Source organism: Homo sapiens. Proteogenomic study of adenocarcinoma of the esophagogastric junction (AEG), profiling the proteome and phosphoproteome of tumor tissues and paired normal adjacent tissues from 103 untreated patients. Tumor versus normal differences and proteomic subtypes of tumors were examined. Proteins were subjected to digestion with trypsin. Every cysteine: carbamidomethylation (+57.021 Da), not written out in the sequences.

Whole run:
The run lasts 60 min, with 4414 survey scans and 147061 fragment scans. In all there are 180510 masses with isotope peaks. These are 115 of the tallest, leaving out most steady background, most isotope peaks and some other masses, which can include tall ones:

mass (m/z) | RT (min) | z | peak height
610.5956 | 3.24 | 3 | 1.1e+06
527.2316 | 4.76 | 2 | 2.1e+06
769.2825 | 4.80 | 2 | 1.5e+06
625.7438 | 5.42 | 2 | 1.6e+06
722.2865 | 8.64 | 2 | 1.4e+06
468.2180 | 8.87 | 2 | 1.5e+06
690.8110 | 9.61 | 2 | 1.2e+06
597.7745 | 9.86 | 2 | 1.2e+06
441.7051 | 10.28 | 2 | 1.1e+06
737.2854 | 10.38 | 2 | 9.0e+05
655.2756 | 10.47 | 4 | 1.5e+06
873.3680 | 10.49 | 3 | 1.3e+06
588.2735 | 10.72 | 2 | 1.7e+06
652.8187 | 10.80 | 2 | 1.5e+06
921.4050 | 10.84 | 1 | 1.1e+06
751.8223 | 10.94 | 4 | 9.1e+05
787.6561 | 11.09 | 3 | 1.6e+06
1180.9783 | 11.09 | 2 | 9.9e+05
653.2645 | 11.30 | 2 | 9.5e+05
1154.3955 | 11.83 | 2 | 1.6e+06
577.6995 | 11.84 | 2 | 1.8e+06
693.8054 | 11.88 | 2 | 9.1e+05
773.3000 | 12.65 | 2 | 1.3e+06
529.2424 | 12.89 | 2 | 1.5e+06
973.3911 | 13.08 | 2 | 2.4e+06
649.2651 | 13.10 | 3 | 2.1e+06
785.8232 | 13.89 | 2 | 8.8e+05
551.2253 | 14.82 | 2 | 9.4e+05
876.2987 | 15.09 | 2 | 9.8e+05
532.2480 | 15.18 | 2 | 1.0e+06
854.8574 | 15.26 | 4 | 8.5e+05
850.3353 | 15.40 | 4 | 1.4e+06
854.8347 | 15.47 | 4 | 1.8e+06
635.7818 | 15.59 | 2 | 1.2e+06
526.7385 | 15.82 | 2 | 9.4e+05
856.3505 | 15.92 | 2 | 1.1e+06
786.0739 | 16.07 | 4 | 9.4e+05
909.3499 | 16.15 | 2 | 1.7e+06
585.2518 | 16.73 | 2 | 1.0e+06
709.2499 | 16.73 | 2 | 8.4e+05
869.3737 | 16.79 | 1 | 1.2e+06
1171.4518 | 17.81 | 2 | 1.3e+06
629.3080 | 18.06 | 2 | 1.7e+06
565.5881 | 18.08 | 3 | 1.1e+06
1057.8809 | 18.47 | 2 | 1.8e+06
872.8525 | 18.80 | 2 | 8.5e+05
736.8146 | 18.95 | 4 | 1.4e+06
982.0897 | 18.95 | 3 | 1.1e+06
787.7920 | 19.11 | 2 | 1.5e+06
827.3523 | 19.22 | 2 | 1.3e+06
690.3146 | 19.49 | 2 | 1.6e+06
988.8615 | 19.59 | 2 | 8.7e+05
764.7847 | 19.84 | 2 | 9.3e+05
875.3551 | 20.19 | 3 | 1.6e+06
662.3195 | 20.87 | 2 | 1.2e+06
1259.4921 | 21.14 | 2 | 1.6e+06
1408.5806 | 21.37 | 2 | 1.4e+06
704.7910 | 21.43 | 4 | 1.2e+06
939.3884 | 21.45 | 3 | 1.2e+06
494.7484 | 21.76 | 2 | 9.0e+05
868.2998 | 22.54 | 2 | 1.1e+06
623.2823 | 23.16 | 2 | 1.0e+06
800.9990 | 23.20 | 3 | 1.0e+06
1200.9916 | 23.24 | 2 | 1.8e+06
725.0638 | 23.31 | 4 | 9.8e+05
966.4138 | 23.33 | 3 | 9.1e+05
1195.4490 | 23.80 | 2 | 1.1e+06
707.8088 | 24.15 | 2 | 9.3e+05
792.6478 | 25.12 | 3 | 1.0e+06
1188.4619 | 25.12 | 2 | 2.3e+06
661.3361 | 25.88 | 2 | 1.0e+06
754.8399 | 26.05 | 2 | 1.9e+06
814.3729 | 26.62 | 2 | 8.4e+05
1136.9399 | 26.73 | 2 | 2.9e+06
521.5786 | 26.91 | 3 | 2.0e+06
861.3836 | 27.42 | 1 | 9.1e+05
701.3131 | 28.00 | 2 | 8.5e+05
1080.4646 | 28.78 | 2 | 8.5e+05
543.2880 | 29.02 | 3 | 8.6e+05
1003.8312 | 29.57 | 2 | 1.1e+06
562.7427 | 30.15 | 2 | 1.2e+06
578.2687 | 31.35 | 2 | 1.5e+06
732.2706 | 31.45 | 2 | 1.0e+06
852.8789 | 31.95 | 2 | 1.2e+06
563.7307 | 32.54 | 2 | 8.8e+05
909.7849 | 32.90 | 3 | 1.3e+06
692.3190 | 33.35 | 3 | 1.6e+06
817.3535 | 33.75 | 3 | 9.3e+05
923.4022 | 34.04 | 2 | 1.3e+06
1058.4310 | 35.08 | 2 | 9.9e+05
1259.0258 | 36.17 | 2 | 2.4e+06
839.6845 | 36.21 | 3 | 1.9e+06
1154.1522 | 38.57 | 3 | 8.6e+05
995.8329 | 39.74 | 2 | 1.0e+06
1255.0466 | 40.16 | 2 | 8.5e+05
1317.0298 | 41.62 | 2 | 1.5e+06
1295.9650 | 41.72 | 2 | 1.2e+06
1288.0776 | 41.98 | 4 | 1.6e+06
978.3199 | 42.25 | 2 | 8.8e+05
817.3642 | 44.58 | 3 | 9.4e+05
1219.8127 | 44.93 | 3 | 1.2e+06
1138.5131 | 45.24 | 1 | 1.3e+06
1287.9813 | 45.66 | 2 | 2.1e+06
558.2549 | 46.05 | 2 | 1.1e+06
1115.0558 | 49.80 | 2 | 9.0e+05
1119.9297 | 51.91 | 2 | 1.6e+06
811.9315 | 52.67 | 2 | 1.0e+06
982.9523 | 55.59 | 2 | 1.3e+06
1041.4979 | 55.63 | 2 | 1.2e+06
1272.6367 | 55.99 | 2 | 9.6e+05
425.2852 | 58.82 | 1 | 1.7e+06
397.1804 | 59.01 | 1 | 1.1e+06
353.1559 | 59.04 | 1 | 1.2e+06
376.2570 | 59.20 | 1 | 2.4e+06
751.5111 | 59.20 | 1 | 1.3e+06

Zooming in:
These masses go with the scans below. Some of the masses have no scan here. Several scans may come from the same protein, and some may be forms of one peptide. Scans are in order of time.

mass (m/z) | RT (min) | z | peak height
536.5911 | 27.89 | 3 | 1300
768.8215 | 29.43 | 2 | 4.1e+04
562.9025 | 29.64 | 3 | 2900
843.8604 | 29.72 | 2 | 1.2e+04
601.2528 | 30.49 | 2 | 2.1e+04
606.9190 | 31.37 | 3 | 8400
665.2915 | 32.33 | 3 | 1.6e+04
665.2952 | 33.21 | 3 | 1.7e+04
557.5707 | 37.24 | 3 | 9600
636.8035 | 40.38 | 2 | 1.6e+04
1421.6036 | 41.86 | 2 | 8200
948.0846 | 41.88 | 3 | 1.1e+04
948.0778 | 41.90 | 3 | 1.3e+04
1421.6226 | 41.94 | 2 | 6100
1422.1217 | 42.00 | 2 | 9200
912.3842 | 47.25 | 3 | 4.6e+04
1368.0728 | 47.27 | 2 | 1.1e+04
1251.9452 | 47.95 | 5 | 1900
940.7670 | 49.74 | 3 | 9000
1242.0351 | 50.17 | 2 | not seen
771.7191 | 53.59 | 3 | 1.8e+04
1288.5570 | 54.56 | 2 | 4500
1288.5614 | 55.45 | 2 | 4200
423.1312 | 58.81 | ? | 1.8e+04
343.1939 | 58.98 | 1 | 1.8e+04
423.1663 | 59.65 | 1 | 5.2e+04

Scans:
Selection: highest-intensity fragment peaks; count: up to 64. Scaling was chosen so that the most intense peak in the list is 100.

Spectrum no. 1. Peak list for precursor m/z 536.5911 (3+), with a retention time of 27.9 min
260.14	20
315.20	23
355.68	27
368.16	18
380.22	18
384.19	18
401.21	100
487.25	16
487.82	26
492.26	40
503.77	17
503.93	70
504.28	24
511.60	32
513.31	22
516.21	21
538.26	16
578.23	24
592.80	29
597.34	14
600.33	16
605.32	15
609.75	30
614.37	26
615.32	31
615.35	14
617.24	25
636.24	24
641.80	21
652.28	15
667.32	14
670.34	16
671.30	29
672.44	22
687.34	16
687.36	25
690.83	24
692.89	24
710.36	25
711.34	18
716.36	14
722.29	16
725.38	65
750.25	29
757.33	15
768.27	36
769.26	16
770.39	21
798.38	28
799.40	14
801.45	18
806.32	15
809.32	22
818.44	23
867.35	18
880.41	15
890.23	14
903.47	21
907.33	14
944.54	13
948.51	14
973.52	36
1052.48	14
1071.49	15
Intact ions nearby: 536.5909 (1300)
Annotated peaks:
355.68 → y6²⁺
384.19 → y3-NH3
401.21 → y3
503.93 → parent-H3PO4³⁺
600.33 → b5-H3PO4
687.36 → b6-H3PO4
690.83 → y11²⁺
710.36 → y6
880.41 → b7-H2O
1052.48 → b9-H2O
Proposed sequence: INRFS(+79.97)SITAHPER
Posterior probability: 60%
Could also be: INRFSS(+79.97)ITAHPER - 25%
These differ only in where the modification sits.
From: General transcription factor 3C polypeptide 2 (GTF3C2, Q8WUA4)

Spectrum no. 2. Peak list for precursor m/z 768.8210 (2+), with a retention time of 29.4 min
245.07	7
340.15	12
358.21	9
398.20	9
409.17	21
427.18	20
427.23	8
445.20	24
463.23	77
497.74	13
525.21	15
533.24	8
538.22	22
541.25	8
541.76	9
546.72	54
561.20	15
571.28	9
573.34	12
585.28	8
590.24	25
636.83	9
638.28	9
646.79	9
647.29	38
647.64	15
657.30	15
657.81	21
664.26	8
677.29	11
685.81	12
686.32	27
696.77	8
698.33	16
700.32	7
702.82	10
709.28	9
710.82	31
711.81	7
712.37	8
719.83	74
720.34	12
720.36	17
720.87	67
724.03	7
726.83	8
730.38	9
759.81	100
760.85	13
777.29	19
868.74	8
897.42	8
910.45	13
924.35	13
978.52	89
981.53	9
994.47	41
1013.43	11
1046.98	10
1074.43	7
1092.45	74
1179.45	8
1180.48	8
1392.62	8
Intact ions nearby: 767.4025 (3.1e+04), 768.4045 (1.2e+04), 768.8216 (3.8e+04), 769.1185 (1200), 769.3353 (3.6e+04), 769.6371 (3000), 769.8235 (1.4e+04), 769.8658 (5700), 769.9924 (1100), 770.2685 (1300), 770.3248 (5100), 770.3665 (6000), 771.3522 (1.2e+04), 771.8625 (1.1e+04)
Annotated peaks:
245.07 → b2
340.15 → b3-H2O
358.21 → y3
427.18 → b4-H2O
427.23 → y4-H3PO4
445.20 → b4
497.74 → y9-H3PO4²⁺
525.21 → y4
538.22 → y9-NH3²⁺
541.25 → y10-H3PO4²⁺
541.76 → y10-H3PO4²⁺ isotope
546.72 → y9²⁺
590.24 → y10²⁺
638.28 → y11-NH3²⁺
646.79 → y11²⁺
719.83 → parent-H3PO4²⁺
759.81 → parent-H2O²⁺
777.29 → y6
897.42 → y8-H3PO4
924.35 → y7
994.47 → y9-H3PO4
1074.43 → y9-H2O
1092.45 → y9
1179.45 → b10
Proposed sequence: EDLSPAFDHS(+79.97)PNK
Posterior probability: 99%
From: Tyrosine-protein phosphatase non-receptor type 2 (PTPN2, P17706)

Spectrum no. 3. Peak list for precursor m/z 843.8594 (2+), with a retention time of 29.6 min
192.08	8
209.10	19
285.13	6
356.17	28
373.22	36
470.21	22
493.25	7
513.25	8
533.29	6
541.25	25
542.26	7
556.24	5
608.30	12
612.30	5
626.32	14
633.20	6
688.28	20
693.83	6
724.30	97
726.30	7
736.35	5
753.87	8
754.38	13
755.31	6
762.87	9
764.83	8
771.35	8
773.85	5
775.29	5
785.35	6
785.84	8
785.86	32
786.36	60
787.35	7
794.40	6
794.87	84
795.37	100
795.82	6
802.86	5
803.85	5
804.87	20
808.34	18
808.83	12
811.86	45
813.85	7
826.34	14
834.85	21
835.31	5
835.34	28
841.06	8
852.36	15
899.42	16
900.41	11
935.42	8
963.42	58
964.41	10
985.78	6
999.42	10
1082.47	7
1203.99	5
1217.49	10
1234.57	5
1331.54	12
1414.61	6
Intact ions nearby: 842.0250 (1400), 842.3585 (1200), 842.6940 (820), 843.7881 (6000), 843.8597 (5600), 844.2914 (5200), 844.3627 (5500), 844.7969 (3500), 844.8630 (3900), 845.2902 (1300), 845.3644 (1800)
Annotated peaks:
209.10 → b2
285.13 → int HF
356.17 → b3
373.22 → y3
470.21 → b4
513.25 → a5
541.25 → b5
626.32 → y6-H3PO4
688.28 → b6
724.30 → y6
754.38 → y7-H3PO4
771.35 → b7-CH4SO
794.87 → parent-H3PO4²⁺
795.37 → parent-H3PO4²⁺ isotope
808.34 → y13²⁺
811.86 → parent-CH4SO²⁺
834.85 → parent-H2O²⁺
835.34 → b7
852.36 → y7
899.42 → b8-CH4SO
935.42 → a8
963.42 → b8
999.42 → y8
1082.47 → y9-CH4SO
1217.49 → y10
1331.54 → y11
1414.61 → b13-H3PO4
Proposed sequence: AHFNAM(+15.99)FQPSS(+79.97)PTR
Posterior probability: 90%
Could also be: AHFNAM(+15.99)FQPS(+79.97)SPTR - 5%
These differ only in where the modification sits.
From: General transcription factor 3C polypeptide 2 (GTF3C2, Q8WUA4)

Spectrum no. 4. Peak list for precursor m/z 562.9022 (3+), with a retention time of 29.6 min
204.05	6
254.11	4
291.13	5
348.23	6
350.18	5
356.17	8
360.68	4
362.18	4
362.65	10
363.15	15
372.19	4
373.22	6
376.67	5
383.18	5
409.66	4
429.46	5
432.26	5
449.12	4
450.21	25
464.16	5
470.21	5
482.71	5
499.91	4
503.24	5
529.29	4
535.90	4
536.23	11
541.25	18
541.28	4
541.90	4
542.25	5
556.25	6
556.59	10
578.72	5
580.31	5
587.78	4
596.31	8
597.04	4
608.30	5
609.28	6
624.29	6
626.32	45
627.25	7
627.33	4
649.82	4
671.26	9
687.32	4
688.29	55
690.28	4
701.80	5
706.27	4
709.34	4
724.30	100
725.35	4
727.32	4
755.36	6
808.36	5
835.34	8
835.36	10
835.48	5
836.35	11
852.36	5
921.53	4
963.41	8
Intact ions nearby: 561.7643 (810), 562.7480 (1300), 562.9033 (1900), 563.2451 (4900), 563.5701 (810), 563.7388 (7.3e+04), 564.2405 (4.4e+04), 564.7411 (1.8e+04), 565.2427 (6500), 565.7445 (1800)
The same neutral mass as scan 3, at another charge and at about the same time. Shared peaks include that scan's b3, b4, b5, b6, b8, y3, y6 and y7.
Annotated peaks:
356.17 → b3
362.65 → y6²⁺
373.22 → y3
470.21 → b4
541.25 → b5
624.29 → b6-CH4SO
626.32 → y6-H3PO4
627.25 → y5
671.26 → b6-NH3
688.29 → b6
706.27 → b12²⁺
724.30 → y6
835.34 → y7-NH3
835.36 → b7
852.36 → y7
963.41 → b8
Proposed sequence: AHFNAM(+15.99)FQPSS(+79.97)PTR
Posterior probability: 85%
Could also be: AHFNAM(+15.99)FQPS(+79.97)SPTR - 10%
These differ only in where the modification sits.
From: General transcription factor 3C polypeptide 2 (GTF3C2, Q8WUA4)

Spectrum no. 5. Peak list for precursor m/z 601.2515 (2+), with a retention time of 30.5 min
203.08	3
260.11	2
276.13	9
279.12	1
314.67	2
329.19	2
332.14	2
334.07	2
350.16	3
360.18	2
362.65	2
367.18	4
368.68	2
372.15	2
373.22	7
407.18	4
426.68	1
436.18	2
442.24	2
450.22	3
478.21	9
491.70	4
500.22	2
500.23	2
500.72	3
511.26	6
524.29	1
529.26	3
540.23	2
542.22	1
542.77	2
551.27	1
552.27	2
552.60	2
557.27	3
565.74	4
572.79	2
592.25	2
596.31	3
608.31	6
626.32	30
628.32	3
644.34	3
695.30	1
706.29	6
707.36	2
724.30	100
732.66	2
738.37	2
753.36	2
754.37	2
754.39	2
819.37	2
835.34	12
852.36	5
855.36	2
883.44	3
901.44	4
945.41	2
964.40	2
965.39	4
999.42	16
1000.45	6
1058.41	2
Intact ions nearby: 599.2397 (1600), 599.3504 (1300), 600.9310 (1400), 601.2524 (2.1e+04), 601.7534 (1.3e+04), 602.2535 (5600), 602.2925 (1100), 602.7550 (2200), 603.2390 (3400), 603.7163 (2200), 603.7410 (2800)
Against scan 4, this peptide measures about 485.20 Da lighter. Recurring here: scan 4's y3, y6, y6²⁺ and y7. Shifted by that mass: that scan's b6 to 203.08 (b2 here), b7 to 350.16 (b3 here), b8 to 478.21 (b4 here).
Annotated peaks:
203.08 → b2
276.13 → int FQ
279.12 → int MF
332.14 → b3-H2O
350.16 → b3
362.65 → y6²⁺
373.22 → y3
426.68 → y7²⁺
442.24 → y4-H3PO4
450.22 → a4
478.21 → b4
491.70 → y8-NH3²⁺
500.22 → y8²⁺
529.26 → y5-H3PO4
540.23 → y4
552.27 → parent-H3PO4²⁺
565.74 → y9²⁺
592.25 → parent-H2O²⁺
626.32 → y6-H3PO4
706.29 → y6-H2O
724.30 → y6
754.39 → y7-H3PO4
835.34 → y7-NH3
852.36 → y7
901.44 → y8-H3PO4
999.42 → y8
Proposed sequence: AMFQPSS(+79.97)PTR
Posterior probability: 95%
From: General transcription factor 3C polypeptide 2 (GTF3C2, Q8WUA4)

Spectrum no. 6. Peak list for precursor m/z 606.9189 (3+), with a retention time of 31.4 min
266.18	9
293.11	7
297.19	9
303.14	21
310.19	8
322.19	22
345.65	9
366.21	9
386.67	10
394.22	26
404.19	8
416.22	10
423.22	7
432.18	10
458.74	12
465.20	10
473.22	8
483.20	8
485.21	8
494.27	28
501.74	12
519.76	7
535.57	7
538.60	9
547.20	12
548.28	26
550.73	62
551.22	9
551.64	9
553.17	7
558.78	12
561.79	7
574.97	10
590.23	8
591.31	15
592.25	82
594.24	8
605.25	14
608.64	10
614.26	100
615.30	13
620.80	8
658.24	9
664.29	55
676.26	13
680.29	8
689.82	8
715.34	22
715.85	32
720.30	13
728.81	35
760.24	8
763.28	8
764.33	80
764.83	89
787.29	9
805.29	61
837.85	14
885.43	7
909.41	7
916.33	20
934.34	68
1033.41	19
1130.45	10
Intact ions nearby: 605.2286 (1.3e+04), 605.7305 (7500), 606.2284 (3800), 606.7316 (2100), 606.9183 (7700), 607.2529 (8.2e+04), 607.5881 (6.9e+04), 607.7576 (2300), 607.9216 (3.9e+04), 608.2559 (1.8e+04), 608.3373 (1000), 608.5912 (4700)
Annotated peaks: -
Proposed sequence: none found

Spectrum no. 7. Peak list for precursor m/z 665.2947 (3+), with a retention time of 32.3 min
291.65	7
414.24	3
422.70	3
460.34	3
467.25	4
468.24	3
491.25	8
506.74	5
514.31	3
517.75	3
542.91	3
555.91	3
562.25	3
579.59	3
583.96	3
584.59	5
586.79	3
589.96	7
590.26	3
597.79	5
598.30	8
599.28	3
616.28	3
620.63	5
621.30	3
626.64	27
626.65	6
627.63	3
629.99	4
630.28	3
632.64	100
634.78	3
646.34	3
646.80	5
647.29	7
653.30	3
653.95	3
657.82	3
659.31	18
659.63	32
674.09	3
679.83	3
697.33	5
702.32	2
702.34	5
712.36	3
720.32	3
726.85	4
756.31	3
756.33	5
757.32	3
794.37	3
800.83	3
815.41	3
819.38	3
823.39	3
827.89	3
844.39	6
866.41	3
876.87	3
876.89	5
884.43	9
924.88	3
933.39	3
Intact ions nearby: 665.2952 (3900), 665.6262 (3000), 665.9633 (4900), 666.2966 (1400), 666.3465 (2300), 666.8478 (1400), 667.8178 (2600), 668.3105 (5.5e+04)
Annotated peaks:
291.65 → y5²⁺
422.70 → y7²⁺
491.25 → b9-H3PO4²⁺
506.74 → y9²⁺
584.59 → y15³⁺
590.26 → y10²⁺
597.79 → y11-H3PO4²⁺
632.64 → parent-H3PO4³⁺
646.80 → y11²⁺
657.82 → b12-H3PO4²⁺
659.31 → parent-H2O³⁺
659.63 → parent-NH3³⁺
697.33 → y6
702.34 → b6
815.41 → b7
844.39 → y7
884.43 → b8-H3PO4
Proposed sequence: ELSKEDLS(+79.97)PAFDHSPNK
Posterior probability: 90%
From: Tyrosine-protein phosphatase non-receptor type 2 (PTPN2, P17706)

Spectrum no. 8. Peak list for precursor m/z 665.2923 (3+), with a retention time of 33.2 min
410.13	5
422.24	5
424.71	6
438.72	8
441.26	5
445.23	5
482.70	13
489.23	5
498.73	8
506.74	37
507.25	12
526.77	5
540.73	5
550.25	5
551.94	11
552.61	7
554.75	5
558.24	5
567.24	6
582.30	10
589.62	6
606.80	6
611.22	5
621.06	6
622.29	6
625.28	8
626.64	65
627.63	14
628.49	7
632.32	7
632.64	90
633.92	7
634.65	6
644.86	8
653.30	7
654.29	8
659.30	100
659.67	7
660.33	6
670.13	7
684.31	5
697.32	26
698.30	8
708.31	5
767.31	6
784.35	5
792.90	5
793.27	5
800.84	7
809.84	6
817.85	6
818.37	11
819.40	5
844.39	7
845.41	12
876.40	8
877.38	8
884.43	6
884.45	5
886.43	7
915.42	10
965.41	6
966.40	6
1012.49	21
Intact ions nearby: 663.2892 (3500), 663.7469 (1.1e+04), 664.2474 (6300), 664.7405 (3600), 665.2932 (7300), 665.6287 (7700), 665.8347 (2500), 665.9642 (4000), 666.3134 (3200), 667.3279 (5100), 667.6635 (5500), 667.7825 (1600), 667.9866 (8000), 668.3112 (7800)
Same precursor as scan 7. A modification may sit on another residue here, which would move the fragments between the two sites. Recurring here: scan 7's y6, y7 and y9²⁺.
Annotated peaks:
410.13 → b3
445.23 → y4
482.70 → b8-H2O²⁺
506.74 → y9²⁺
526.77 → b10-H3PO4²⁺
550.25 → y10²⁺
567.24 → b10-NH3²⁺
582.30 → y5
606.80 → y11²⁺
632.64 → parent-H3PO4³⁺
659.30 → parent-H2O³⁺
684.31 → b6-H3PO4
697.32 → y6
698.30 → b12-NH3²⁺
784.35 → y14-NH3²⁺
792.90 → y14²⁺
809.84 → b14-H2O²⁺
818.37 → b15-H3PO4²⁺
844.39 → y7
876.40 → y15²⁺
877.38 → b7-H2O
884.43 → b8-H3PO4
915.42 → y8
1012.49 → y9
Proposed sequence: ELS(+79.97)KEDLSPAFDHSPNK
Posterior probability: 90%
Could also be: ELSKEDLS(+79.97)PAFDHSPNK - 10%
These differ only in where the modification sits.
From: Tyrosine-protein phosphatase non-receptor type 2 (PTPN2, P17706)

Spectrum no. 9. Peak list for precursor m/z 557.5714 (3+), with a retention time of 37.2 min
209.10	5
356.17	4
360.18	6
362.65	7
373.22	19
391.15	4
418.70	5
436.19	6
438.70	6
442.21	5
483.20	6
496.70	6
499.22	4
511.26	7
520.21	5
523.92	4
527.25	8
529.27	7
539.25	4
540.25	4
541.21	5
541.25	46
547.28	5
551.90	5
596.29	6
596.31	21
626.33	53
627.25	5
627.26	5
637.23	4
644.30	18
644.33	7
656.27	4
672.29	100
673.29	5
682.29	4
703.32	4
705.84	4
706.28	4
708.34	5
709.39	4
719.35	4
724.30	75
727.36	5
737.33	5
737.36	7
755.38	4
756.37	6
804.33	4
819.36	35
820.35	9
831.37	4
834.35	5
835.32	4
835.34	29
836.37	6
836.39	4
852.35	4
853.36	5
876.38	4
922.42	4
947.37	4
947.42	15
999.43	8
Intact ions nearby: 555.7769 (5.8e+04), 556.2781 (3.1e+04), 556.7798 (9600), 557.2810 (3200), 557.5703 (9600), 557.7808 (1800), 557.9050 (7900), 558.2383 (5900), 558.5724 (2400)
Compared with scan 4, this peptide measures about 15.99 Da lighter. Recurring here: that scan's b3, b5, y3, y5, y6, y6²⁺ and y7. Shifted by that mass: scan 4's b6 to 672.29, b7 to 819.36, b8 to 947.42.
Annotated peaks:
209.10 → b2
356.17 → b3
362.65 → y6²⁺
373.22 → y3
529.27 → y5-H3PO4
541.25 → b5
551.90 → parent-NH3³⁺
626.33 → y6-H3PO4
627.25 → y5
644.30 → a6
672.29 → b6
706.28 → y6-H2O
724.30 → y6
819.36 → b7
834.35 → y7-H2O
835.34 → y7-NH3
852.35 → y7
947.42 → b8
999.43 → y8
Proposed sequence: AHFNAMFQPSS(+79.97)PTR
Posterior probability: 90%
Could also be: AHFNAMFQPS(+79.97)SPTR - 10%
These differ only in where the modification sits.
From: General transcription factor 3C polypeptide 2 (GTF3C2, Q8WUA4)

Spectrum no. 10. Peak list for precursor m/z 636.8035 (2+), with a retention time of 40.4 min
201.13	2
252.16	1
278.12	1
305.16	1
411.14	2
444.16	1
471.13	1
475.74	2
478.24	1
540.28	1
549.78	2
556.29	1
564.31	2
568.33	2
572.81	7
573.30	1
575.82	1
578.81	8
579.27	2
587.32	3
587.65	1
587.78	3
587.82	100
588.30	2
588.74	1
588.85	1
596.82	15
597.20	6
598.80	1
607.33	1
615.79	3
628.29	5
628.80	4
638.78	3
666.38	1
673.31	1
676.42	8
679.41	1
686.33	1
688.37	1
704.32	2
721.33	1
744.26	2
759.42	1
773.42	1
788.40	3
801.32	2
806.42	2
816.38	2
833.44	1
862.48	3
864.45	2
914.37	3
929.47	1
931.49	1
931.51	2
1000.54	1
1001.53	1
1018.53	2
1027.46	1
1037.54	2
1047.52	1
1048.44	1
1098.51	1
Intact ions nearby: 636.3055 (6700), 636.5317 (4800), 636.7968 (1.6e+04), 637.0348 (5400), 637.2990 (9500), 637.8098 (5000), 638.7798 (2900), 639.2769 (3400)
Annotated peaks:
411.14 → b3
587.82 → parent-H3PO4²⁺
597.20 → b5
628.29 → parent-NH3²⁺
676.42 → y6
744.26 → b6
773.42 → y7-H2O
816.38 → b8-H3PO4
862.48 → y8
914.37 → b8
929.47 → b9-H3PO4
931.49 → y9-H3PO4
1018.53 → y10-H3PO4
1027.46 → b9
1098.51 → b10
Proposed sequence: RSS(+79.97)ADFGLLAR
Posterior probability: 65%
Could also be: RS(+79.97)SADFGLLAR - 30%
These differ only in where the modification sits.
From: Exocyst complex component 3-like protein 2 (EXOC3L2, Q2M3D2)

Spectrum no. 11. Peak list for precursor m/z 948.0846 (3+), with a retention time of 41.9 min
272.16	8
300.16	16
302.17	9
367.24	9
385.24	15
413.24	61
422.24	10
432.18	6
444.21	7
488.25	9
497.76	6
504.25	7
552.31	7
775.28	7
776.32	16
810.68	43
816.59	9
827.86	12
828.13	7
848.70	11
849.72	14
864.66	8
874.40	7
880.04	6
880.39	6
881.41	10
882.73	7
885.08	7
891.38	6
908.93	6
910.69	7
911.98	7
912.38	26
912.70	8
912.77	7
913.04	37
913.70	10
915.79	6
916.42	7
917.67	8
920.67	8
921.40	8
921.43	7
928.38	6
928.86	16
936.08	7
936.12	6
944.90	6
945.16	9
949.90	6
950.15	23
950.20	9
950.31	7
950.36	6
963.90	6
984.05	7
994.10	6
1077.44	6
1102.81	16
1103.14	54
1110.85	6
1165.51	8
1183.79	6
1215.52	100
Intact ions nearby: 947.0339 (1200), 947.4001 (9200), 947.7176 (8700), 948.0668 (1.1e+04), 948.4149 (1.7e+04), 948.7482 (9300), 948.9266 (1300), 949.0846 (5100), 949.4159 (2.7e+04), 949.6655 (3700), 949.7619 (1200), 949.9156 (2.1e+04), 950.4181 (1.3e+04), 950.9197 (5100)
Annotated peaks:
272.16 → a3
300.16 → b3
413.24 → b4
552.31 → y5
1215.52 → y23²⁺
Proposed sequence: ADLIPYQDSPEGPDHSSAS(+79.97)SGVPNPPK
Posterior probability: 20%
Could also be: ADLIPYQDSPEGPDHSSASS(+79.97)GVPNPPK - 15%; ADLIPYQDSPEGPDHSS(+79.97)ASSGVPNPPK - 15%; another sequence or form - 50%
These differ only in where the modification sits.
From: General transcription factor 3C polypeptide 2 (GTF3C2, Q8WUA4), if the peptide is right

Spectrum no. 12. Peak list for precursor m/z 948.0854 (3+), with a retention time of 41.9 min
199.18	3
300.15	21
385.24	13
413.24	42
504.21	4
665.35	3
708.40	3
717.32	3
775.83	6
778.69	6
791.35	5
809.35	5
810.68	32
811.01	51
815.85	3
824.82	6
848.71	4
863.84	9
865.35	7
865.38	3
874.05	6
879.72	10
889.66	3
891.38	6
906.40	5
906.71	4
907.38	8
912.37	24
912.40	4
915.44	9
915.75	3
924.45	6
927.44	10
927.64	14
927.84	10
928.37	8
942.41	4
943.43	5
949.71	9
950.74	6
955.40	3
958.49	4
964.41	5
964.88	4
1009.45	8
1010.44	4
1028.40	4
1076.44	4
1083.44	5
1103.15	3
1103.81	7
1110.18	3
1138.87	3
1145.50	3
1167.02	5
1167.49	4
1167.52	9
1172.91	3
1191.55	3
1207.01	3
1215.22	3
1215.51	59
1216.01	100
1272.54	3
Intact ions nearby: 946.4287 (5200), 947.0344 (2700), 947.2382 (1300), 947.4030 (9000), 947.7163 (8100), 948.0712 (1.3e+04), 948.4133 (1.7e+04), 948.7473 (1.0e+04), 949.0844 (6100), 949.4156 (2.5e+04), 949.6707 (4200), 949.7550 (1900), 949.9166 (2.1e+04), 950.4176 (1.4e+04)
Annotated peaks:
300.15 → b3
385.24 → a4
413.24 → b4
504.21 → int PYQD
708.40 → y7
809.35 → b15-H2O²⁺
915.44 → parent-H3PO4³⁺
942.41 → parent-NH3³⁺
955.40 → y19-NH3²⁺
1076.44 → y21-H2O²⁺
1145.50 → b23-H3PO4²⁺
1207.01 → y23-NH3²⁺
1215.51 → y23²⁺
1216.01 → y23²⁺ isotope
Proposed sequence: ADLIPYQDSPEGPDHSSAS(+79.97)SGVPNPPK
Posterior probability: 20%
Could also be: ADLIPYQDSPEGPDHSSASS(+79.97)GVPNPPK - 15%; ADLIPYQDSPEGPDHSS(+79.97)ASSGVPNPPK - 10%; ADLIPYQDSPEGPDHS(+79.97)SASSGVPNPPK - 5%; another sequence or form - 50%
These differ only in where the modification sits.
From: General transcription factor 3C polypeptide 2 (GTF3C2, Q8WUA4), if the peptide is right

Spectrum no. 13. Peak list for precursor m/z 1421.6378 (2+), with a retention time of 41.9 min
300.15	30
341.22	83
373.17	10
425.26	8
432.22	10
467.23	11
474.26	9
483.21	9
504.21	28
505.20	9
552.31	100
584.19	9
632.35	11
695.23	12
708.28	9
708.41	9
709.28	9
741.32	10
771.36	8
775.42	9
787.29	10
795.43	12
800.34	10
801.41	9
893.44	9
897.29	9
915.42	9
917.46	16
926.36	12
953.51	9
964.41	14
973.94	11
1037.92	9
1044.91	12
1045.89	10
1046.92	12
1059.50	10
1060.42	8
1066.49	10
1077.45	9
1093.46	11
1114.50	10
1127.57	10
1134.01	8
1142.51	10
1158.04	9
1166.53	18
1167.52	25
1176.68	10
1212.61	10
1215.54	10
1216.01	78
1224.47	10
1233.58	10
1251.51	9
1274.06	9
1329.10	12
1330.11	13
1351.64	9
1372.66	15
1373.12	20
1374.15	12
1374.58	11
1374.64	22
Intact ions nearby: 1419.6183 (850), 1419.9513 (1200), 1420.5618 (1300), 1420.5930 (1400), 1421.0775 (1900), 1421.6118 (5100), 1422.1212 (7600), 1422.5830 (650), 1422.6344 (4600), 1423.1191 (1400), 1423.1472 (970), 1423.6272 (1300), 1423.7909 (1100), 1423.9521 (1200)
Annotated peaks:
300.15 → b3
341.22 → y3
504.21 → int PYQD
552.31 → y5
708.41 → y7
795.43 → y8
801.41 → b7
953.51 → y10
1127.57 → y12
1166.53 → y23-H3PO4²⁺
1215.54 → y23²⁺
1251.51 → b24²⁺
1372.66 → parent-H3PO4²⁺
Proposed sequence: ADLIPYQDS(+79.97)PEGPDHSSASSGVPNPPK
Posterior probability: 55%
Could also be: ADLIPYQDSPEGPDHSS(+79.97)ASSGVPNPPK - 15%; ADLIPYQDSPEGPDHS(+79.97)SASSGVPNPPK - 15%; another sequence or form - 15%
These differ only in where the modification sits.
From: General transcription factor 3C polypeptide 2 (GTF3C2, Q8WUA4)

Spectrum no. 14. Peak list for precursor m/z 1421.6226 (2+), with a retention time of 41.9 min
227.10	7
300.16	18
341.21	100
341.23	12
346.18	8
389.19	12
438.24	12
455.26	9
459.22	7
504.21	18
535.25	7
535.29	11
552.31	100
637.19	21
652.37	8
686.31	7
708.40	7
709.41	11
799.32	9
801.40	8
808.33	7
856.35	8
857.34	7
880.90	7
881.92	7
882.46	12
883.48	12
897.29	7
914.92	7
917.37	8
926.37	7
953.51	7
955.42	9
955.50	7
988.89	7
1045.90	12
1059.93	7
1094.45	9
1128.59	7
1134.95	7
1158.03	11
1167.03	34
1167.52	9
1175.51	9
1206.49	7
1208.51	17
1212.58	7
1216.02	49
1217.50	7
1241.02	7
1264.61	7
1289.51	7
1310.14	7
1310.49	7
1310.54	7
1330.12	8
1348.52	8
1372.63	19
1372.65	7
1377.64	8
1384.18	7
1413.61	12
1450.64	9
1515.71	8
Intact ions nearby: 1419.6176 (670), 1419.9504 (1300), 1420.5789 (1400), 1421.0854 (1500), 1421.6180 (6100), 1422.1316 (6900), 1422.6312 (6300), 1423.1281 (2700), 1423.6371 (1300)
Annotated peaks:
300.16 → b3
341.21 → y3
438.24 → y4-NH3
455.26 → y4
504.21 → int PYQD
535.29 → y5-NH3
552.31 → y5
708.40 → y7
882.46 → y9
914.92 → y19-H3PO4²⁺
953.51 → y10
955.42 → y19-NH3²⁺
1206.49 → y23-H2O²⁺
1264.61 → y13
1348.52 → b12-H2O
1372.65 → parent-H3PO4²⁺
1515.71 → y16-H2O
Proposed sequence: ADLIPYQDS(+79.97)PEGPDHSSASSGVPNPPK
Posterior probability: 40%
Could also be: ADLIPYQDSPEGPDHS(+79.97)SASSGVPNPPK - 25%; ADLIPYQDSPEGPDHSS(+79.97)ASSGVPNPPK - 25%
These differ only in where the modification sits.
From: General transcription factor 3C polypeptide 2 (GTF3C2, Q8WUA4)

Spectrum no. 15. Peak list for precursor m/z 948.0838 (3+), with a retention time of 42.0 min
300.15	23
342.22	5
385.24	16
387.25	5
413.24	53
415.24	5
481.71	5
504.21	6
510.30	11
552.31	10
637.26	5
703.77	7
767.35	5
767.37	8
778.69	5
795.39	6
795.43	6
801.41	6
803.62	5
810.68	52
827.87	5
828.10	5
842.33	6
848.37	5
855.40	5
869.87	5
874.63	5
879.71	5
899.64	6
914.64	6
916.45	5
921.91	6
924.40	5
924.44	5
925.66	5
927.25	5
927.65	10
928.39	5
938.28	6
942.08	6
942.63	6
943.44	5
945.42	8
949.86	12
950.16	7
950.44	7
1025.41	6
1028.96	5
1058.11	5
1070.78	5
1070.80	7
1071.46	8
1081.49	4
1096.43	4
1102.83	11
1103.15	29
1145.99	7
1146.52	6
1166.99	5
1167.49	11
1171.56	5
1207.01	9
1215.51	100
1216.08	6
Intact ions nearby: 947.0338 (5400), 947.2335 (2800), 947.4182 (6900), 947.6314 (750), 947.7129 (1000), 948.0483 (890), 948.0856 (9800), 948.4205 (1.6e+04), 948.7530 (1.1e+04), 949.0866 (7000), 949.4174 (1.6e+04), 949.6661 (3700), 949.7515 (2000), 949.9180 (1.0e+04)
Annotated peaks:
300.15 → b3
385.24 → a4
413.24 → b4
504.21 → int PYQD
510.30 → b5
552.31 → y5
767.37 → y16²⁺
795.43 → y8
801.41 → b7
916.45 → b8
942.08 → parent-H2O³⁺
1096.43 → b21²⁺
1145.99 → b22²⁺
1166.99 → y22²⁺
1167.49 → y22²⁺ isotope
1207.01 → y23-NH3²⁺
1215.51 → y23²⁺
Proposed sequence: ADLIPYQDS(+79.97)PEGPDHSSASSGVPNPPK
Posterior probability: 40%
Could also be: ADLIPYQDSPEGPDHSS(+79.97)ASSGVPNPPK - 20%; ADLIPYQDSPEGPDHSSAS(+79.97)SGVPNPPK - 15%; ADLIPYQDSPEGPDHS(+79.97)SASSGVPNPPK - 5%; another sequence or form - 20%
These differ only in where the modification sits.
From: General transcription factor 3C polypeptide 2 (GTF3C2, Q8WUA4)

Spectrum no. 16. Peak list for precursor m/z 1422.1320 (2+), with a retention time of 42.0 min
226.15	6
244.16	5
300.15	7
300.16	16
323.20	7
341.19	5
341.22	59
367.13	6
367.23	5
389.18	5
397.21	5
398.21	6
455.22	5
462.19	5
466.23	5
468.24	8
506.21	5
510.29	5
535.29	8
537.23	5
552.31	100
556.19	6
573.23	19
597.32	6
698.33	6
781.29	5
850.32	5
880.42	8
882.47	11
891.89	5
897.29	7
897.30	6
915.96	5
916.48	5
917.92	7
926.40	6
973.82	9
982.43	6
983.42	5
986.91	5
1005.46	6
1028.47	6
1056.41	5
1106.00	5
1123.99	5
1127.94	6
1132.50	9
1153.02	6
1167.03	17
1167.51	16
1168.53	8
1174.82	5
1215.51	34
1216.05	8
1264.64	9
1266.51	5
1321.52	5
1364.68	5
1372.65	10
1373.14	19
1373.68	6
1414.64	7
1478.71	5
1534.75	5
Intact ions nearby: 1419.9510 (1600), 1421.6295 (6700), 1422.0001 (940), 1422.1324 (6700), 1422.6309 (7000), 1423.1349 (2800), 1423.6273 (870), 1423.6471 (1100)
Annotated peaks:
244.16 → y2
300.16 → b3
341.22 → y3
389.18 → int PYQ
510.29 → b5
535.29 → y5-NH3
552.31 → y5
880.42 → y18²⁺
882.47 → y9
1215.51 → y23²⁺
1264.64 → y13
1372.65 → parent-H3PO4²⁺
Proposed sequence: ADLIPYQDS(+79.97)PEGPDHSSASSGVPNPPK isolated at M+1
Posterior probability: 70%
Could also be: ADLIPY(+79.97)QDSPEGPDHSSASSGVPNPPK isolated at M+1 - 15%; another sequence or form - 15%
These differ only in where the modification sits.
From: General transcription factor 3C polypeptide 2 (GTF3C2, Q8WUA4)

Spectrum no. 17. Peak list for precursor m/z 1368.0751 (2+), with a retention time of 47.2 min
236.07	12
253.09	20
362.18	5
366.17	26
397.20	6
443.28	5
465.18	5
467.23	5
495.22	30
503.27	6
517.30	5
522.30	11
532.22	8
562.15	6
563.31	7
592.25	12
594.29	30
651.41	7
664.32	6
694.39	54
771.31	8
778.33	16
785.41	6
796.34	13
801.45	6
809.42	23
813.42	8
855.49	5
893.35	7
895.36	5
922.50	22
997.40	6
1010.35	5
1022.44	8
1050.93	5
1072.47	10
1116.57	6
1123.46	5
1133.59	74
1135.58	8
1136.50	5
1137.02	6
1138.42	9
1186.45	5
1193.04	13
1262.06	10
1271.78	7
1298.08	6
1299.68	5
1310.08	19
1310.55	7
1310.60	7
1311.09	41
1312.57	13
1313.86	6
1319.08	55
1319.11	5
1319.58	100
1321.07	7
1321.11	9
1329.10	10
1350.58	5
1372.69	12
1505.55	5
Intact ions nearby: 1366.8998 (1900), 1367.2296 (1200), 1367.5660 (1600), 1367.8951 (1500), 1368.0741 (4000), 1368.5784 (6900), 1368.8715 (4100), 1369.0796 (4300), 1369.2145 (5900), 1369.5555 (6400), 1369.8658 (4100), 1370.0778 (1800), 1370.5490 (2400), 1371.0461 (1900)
Annotated peaks:
253.09 → b2
366.17 → b3
495.22 → b4
522.30 → y4
594.29 → b5
694.39 → y6
778.33 → b7-H2O
796.34 → b7
809.42 → y7
893.35 → b8-H2O
922.50 → y8
1022.44 → y18-H3PO4²⁺
1116.57 → y10-NH3
1133.59 → y10
1136.50 → y20-H3PO4²⁺
1193.04 → y21-H3PO4²⁺
1310.55 → y22²⁺
1319.08 → parent-H3PO4²⁺
1319.58 → parent-H3PO4²⁺ isotope
Proposed sequence: DHIEVSDDEDET(+79.97)HPNIDTASLFR
Posterior probability: 85%
Could also be: DHIEVS(+79.97)DDEDETHPNIDTASLFR - 15%
These differ only in where the modification sits.
From: Hsp90 co-chaperone Cdc37 (CDC37, Q16543)

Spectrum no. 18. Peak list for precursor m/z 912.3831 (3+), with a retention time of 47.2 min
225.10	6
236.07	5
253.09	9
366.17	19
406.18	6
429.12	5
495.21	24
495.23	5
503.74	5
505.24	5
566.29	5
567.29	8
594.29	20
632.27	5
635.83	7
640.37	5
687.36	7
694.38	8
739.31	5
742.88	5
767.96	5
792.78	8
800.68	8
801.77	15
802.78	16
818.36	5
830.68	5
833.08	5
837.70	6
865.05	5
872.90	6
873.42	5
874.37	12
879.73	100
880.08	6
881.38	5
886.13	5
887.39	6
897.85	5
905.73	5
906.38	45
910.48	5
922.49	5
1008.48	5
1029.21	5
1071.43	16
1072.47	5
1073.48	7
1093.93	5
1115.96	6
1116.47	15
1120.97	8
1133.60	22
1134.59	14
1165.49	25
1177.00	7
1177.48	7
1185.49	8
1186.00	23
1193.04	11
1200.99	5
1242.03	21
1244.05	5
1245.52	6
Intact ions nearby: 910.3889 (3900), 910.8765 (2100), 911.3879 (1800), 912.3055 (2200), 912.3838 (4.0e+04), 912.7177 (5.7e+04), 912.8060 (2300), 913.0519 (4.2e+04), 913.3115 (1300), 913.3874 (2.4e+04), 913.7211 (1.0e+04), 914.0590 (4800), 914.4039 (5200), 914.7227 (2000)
Same neutral mass as scan 17, in a different charge state and at about the same time. A modification may sit on another residue here, which would move the fragments between the two sites. Shared peaks include that scan's b2, b3, b4, b5, y6, y8 and y10.
Annotated peaks:
225.10 → a2
253.09 → b2
366.17 → b3
495.21 → b4
566.29 → a5
567.29 → y10²⁺
594.29 → b5
635.83 → y11²⁺
694.38 → y6
792.78 → b13-H2O²⁺
801.77 → b13²⁺
872.90 → y15²⁺
879.73 → parent-H3PO4³⁺
906.38 → parent-H2O³⁺
922.49 → y8
1071.43 → y18²⁺
1120.97 → y19²⁺
1133.60 → y10
1185.49 → y20²⁺
1193.04 → y21-H3PO4²⁺
1242.03 → y21²⁺
Proposed sequence: DHIEVS(+79.97)DDEDETHPNIDTASLFR
Posterior probability: 75%
Could also be: DHIEVSDDEDET(+79.97)HPNIDTASLFR - 10%
These differ only in where the modification sits.
From: Hsp90 co-chaperone Cdc37 (CDC37, Q16543)

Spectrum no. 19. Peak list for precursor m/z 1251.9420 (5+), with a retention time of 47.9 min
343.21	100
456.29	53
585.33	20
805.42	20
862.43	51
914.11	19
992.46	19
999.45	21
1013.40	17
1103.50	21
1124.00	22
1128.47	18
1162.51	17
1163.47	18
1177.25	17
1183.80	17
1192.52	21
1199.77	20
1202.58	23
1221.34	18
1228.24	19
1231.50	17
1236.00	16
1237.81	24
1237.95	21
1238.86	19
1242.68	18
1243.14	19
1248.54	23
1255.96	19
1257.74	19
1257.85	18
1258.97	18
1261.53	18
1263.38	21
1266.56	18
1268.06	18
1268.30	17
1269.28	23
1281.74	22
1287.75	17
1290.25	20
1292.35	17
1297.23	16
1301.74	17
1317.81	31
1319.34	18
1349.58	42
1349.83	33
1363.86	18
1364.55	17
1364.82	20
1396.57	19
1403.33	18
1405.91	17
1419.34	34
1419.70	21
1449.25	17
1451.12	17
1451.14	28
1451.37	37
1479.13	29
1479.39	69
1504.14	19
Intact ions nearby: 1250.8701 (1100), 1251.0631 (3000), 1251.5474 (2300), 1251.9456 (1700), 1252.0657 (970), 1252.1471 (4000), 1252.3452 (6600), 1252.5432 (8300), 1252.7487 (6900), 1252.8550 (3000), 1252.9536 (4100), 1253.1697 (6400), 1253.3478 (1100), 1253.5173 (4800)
Annotated peaks: -
Proposed sequence: not identified

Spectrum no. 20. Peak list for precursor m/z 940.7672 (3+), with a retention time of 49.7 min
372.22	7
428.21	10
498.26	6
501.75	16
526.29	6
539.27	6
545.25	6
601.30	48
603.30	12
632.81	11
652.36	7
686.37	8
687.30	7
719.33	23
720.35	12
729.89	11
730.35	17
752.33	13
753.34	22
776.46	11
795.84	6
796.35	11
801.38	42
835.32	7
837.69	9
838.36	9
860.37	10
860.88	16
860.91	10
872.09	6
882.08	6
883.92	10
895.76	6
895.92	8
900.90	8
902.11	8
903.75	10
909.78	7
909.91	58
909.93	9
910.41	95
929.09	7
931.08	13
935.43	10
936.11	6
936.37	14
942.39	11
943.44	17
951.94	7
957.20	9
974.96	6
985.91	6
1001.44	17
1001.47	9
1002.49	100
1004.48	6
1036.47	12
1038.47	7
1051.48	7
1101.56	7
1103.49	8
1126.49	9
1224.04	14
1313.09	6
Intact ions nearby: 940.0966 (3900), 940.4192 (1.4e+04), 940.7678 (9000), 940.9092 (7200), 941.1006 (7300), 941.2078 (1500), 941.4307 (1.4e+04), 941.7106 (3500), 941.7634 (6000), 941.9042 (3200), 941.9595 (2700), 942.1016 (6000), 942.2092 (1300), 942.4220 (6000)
Annotated peaks: -
Proposed sequence: no reliable match

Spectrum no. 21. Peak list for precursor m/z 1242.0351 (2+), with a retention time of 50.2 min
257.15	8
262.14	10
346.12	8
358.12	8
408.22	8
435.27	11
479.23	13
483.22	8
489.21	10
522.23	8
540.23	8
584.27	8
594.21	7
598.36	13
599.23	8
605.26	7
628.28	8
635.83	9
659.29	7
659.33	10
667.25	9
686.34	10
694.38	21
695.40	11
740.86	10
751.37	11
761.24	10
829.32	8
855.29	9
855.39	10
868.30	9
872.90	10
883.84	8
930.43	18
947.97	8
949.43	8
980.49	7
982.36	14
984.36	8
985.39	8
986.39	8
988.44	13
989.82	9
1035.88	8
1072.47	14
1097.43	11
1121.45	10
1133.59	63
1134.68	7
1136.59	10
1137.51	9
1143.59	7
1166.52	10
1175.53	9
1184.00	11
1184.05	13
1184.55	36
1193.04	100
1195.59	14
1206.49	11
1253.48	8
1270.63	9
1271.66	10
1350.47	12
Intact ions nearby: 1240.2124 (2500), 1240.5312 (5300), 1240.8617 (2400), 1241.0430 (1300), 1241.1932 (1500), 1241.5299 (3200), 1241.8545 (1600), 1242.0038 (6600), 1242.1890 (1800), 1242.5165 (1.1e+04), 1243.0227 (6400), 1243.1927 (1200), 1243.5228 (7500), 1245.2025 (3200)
Annotated peaks:
346.12 → int DET
435.27 → y3
635.83 → y11²⁺
686.34 → y12²⁺
694.38 → y6
829.32 → b14-NH3²⁺
868.30 → b7
872.90 → y15²⁺
930.43 → y16²⁺
1133.59 → y10
1193.04 → parent-H3PO4²⁺
1270.63 → y11
1350.47 → b11
Proposed sequence: IEVS(+79.97)DDEDETHPNIDTASLFR
Posterior probability: 75%
Could also be: another sequence or form - 25%
From: Hsp90 co-chaperone Cdc37 (CDC37, Q16543), if the peptide is right

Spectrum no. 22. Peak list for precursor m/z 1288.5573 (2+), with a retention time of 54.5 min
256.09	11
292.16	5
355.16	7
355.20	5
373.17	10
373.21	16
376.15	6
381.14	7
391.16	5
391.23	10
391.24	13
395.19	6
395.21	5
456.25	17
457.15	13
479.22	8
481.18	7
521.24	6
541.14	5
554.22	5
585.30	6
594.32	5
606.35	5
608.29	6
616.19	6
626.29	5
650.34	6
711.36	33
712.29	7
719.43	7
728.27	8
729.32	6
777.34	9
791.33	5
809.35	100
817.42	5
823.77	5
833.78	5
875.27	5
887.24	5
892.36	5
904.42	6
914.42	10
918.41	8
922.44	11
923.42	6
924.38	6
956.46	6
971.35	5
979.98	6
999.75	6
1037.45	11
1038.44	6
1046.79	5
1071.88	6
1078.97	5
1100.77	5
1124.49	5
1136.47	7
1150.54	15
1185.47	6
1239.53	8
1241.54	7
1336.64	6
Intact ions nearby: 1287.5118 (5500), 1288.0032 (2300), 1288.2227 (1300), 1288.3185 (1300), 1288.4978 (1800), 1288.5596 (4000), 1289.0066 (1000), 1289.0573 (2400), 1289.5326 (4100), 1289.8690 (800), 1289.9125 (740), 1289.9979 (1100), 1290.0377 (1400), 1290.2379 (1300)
Annotated peaks:
256.09 → b3-H2O
355.16 → b4-H2O
355.20 → y3-H2O
373.17 → b4
373.21 → y3
391.16 → int FQD
456.25 → y4-H3PO4
554.22 → y4
711.36 → y7-H3PO4
712.29 → y6
791.33 → y7-H2O
809.35 → y7
892.36 → b8
904.42 → y8-H2O
922.44 → y8
1037.45 → y9
1150.54 → y10
1336.64 → y12
Proposed sequence: DASVFQDESNM(+15.99)SVLDIPSAT(+79.97)PEK
Posterior probability: 90%
From: Isoform 16 of Transcription initiation factor TFIID subunit 1 (TAF1, P21675-16) (or a close relative)

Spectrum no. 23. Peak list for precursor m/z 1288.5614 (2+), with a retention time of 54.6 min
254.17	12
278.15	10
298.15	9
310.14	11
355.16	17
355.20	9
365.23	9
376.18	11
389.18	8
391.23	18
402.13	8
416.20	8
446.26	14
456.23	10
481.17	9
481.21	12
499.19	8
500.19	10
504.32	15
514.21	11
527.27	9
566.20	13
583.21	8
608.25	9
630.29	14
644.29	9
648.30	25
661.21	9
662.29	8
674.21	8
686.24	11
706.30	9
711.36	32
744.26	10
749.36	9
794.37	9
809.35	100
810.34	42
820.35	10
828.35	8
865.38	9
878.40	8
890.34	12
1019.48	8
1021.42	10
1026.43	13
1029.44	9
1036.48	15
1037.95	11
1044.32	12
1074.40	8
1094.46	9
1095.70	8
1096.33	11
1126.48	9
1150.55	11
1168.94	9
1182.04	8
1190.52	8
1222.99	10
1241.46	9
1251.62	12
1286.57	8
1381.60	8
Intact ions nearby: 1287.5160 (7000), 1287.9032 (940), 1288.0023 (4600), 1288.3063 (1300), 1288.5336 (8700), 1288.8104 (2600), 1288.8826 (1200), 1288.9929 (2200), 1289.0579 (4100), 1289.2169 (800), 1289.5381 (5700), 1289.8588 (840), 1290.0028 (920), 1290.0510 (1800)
Annotated peaks:
355.16 → b4-H2O
355.20 → y3-H2O
630.29 → b6-H2O
648.30 → b6
711.36 → y7-H3PO4
809.35 → y7
1150.55 → y10
1182.04 → y22-H3PO4²⁺
Proposed sequence: DASVFQDESNM(+15.99)SVLDIPSAT(+79.97)PEK
Posterior probability: 50%
Could also be: DASVFQDESNM(+15.99)SVLDIPS(+79.97)ATPEK - 10%; another sequence or form - 40%
These differ only in where the modification sits.
From: Isoform 16 of Transcription initiation factor TFIID subunit 1 (TAF1, P21675-16) (or a close relative), if the peptide is right

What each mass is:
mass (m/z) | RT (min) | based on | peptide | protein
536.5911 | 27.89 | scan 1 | INRFS(+79.97)SITAHPER (site uncertain) | GTF3C2
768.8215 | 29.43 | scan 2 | EDLSPAFDHS(+79.97)PNK | PTPN2
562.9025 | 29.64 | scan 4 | AHFNAM(+15.99)FQPSS(+79.97)PTR (site uncertain) | GTF3C2
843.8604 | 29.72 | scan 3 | AHFNAM(+15.99)FQPSS(+79.97)PTR (site uncertain) | GTF3C2
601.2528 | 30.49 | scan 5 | AMFQPSS(+79.97)PTR | GTF3C2
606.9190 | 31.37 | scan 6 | unknown | -
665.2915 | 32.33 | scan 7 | ELSKEDLS(+79.97)PAFDHSPNK | PTPN2
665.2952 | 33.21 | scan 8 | ELS(+79.97)KEDLSPAFDHSPNK (site uncertain) | PTPN2
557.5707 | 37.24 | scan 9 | AHFNAMFQPSS(+79.97)PTR (site uncertain) | GTF3C2
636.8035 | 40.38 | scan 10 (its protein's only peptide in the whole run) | RSS(+79.97)ADFGLLAR (site uncertain) | EXOC3L2 (rests on one peptide)
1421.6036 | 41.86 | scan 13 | ADLIPYQDS(+79.97)PEGPDHSSASSGVPNPPK (site uncertain) | GTF3C2
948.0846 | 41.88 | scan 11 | ADLIPYQDSPEGPDHSSAS(+79.97)SGVPNPPK (only a guess) | GTF3C2, if the peptide is right
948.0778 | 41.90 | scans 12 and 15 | ADLIPYQDS(+79.97)PEGPDHSSASSGVPNPPK (site uncertain) | GTF3C2
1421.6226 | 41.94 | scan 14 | ADLIPYQDS(+79.97)PEGPDHSSASSGVPNPPK (site uncertain) | GTF3C2
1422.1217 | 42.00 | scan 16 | ADLIPYQDS(+79.97)PEGPDHSSASSGVPNPPK isolated at M+1 (site uncertain) | GTF3C2
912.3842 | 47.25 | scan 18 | DHIEVS(+79.97)DDEDETHPNIDTASLFR (site uncertain) | CDC37
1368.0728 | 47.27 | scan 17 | DHIEVSDDEDET(+79.97)HPNIDTASLFR (site uncertain) | CDC37
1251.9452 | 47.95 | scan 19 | unknown | -
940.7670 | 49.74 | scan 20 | unknown | -
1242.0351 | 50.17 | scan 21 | IEVS(+79.97)DDEDETHPNIDTASLFR (uncertain) | CDC37, if the peptide is right
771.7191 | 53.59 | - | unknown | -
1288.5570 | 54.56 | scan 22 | DASVFQDESNM(+15.99)SVLDIPSAT(+79.97)PEK | TAF1 (or a close relative)
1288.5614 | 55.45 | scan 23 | DASVFQDESNM(+15.99)SVLDIPSAT(+79.97)PEK (uncertain) | TAF1 (or a close relative), if the peptide is right
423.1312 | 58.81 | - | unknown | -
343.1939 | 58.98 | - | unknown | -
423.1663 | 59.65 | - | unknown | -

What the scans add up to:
- Scans 1, 3, 4, 5, 9, 13, 14, 15 and 16: 4 peptides of General transcription factor 3C polypeptide 2 (GTF3C2, Q8WUA4). These scans cover residues 374-386, 757-783 and 883-896 of its 911 residues. Scans 11 and 12 may belong here too.
- Scans 2, 7 and 8: 2 peptides of Tyrosine-protein phosphatase non-receptor type 2 (PTPN2, P17706). These scans cover residues 291-307 of its 415 residues.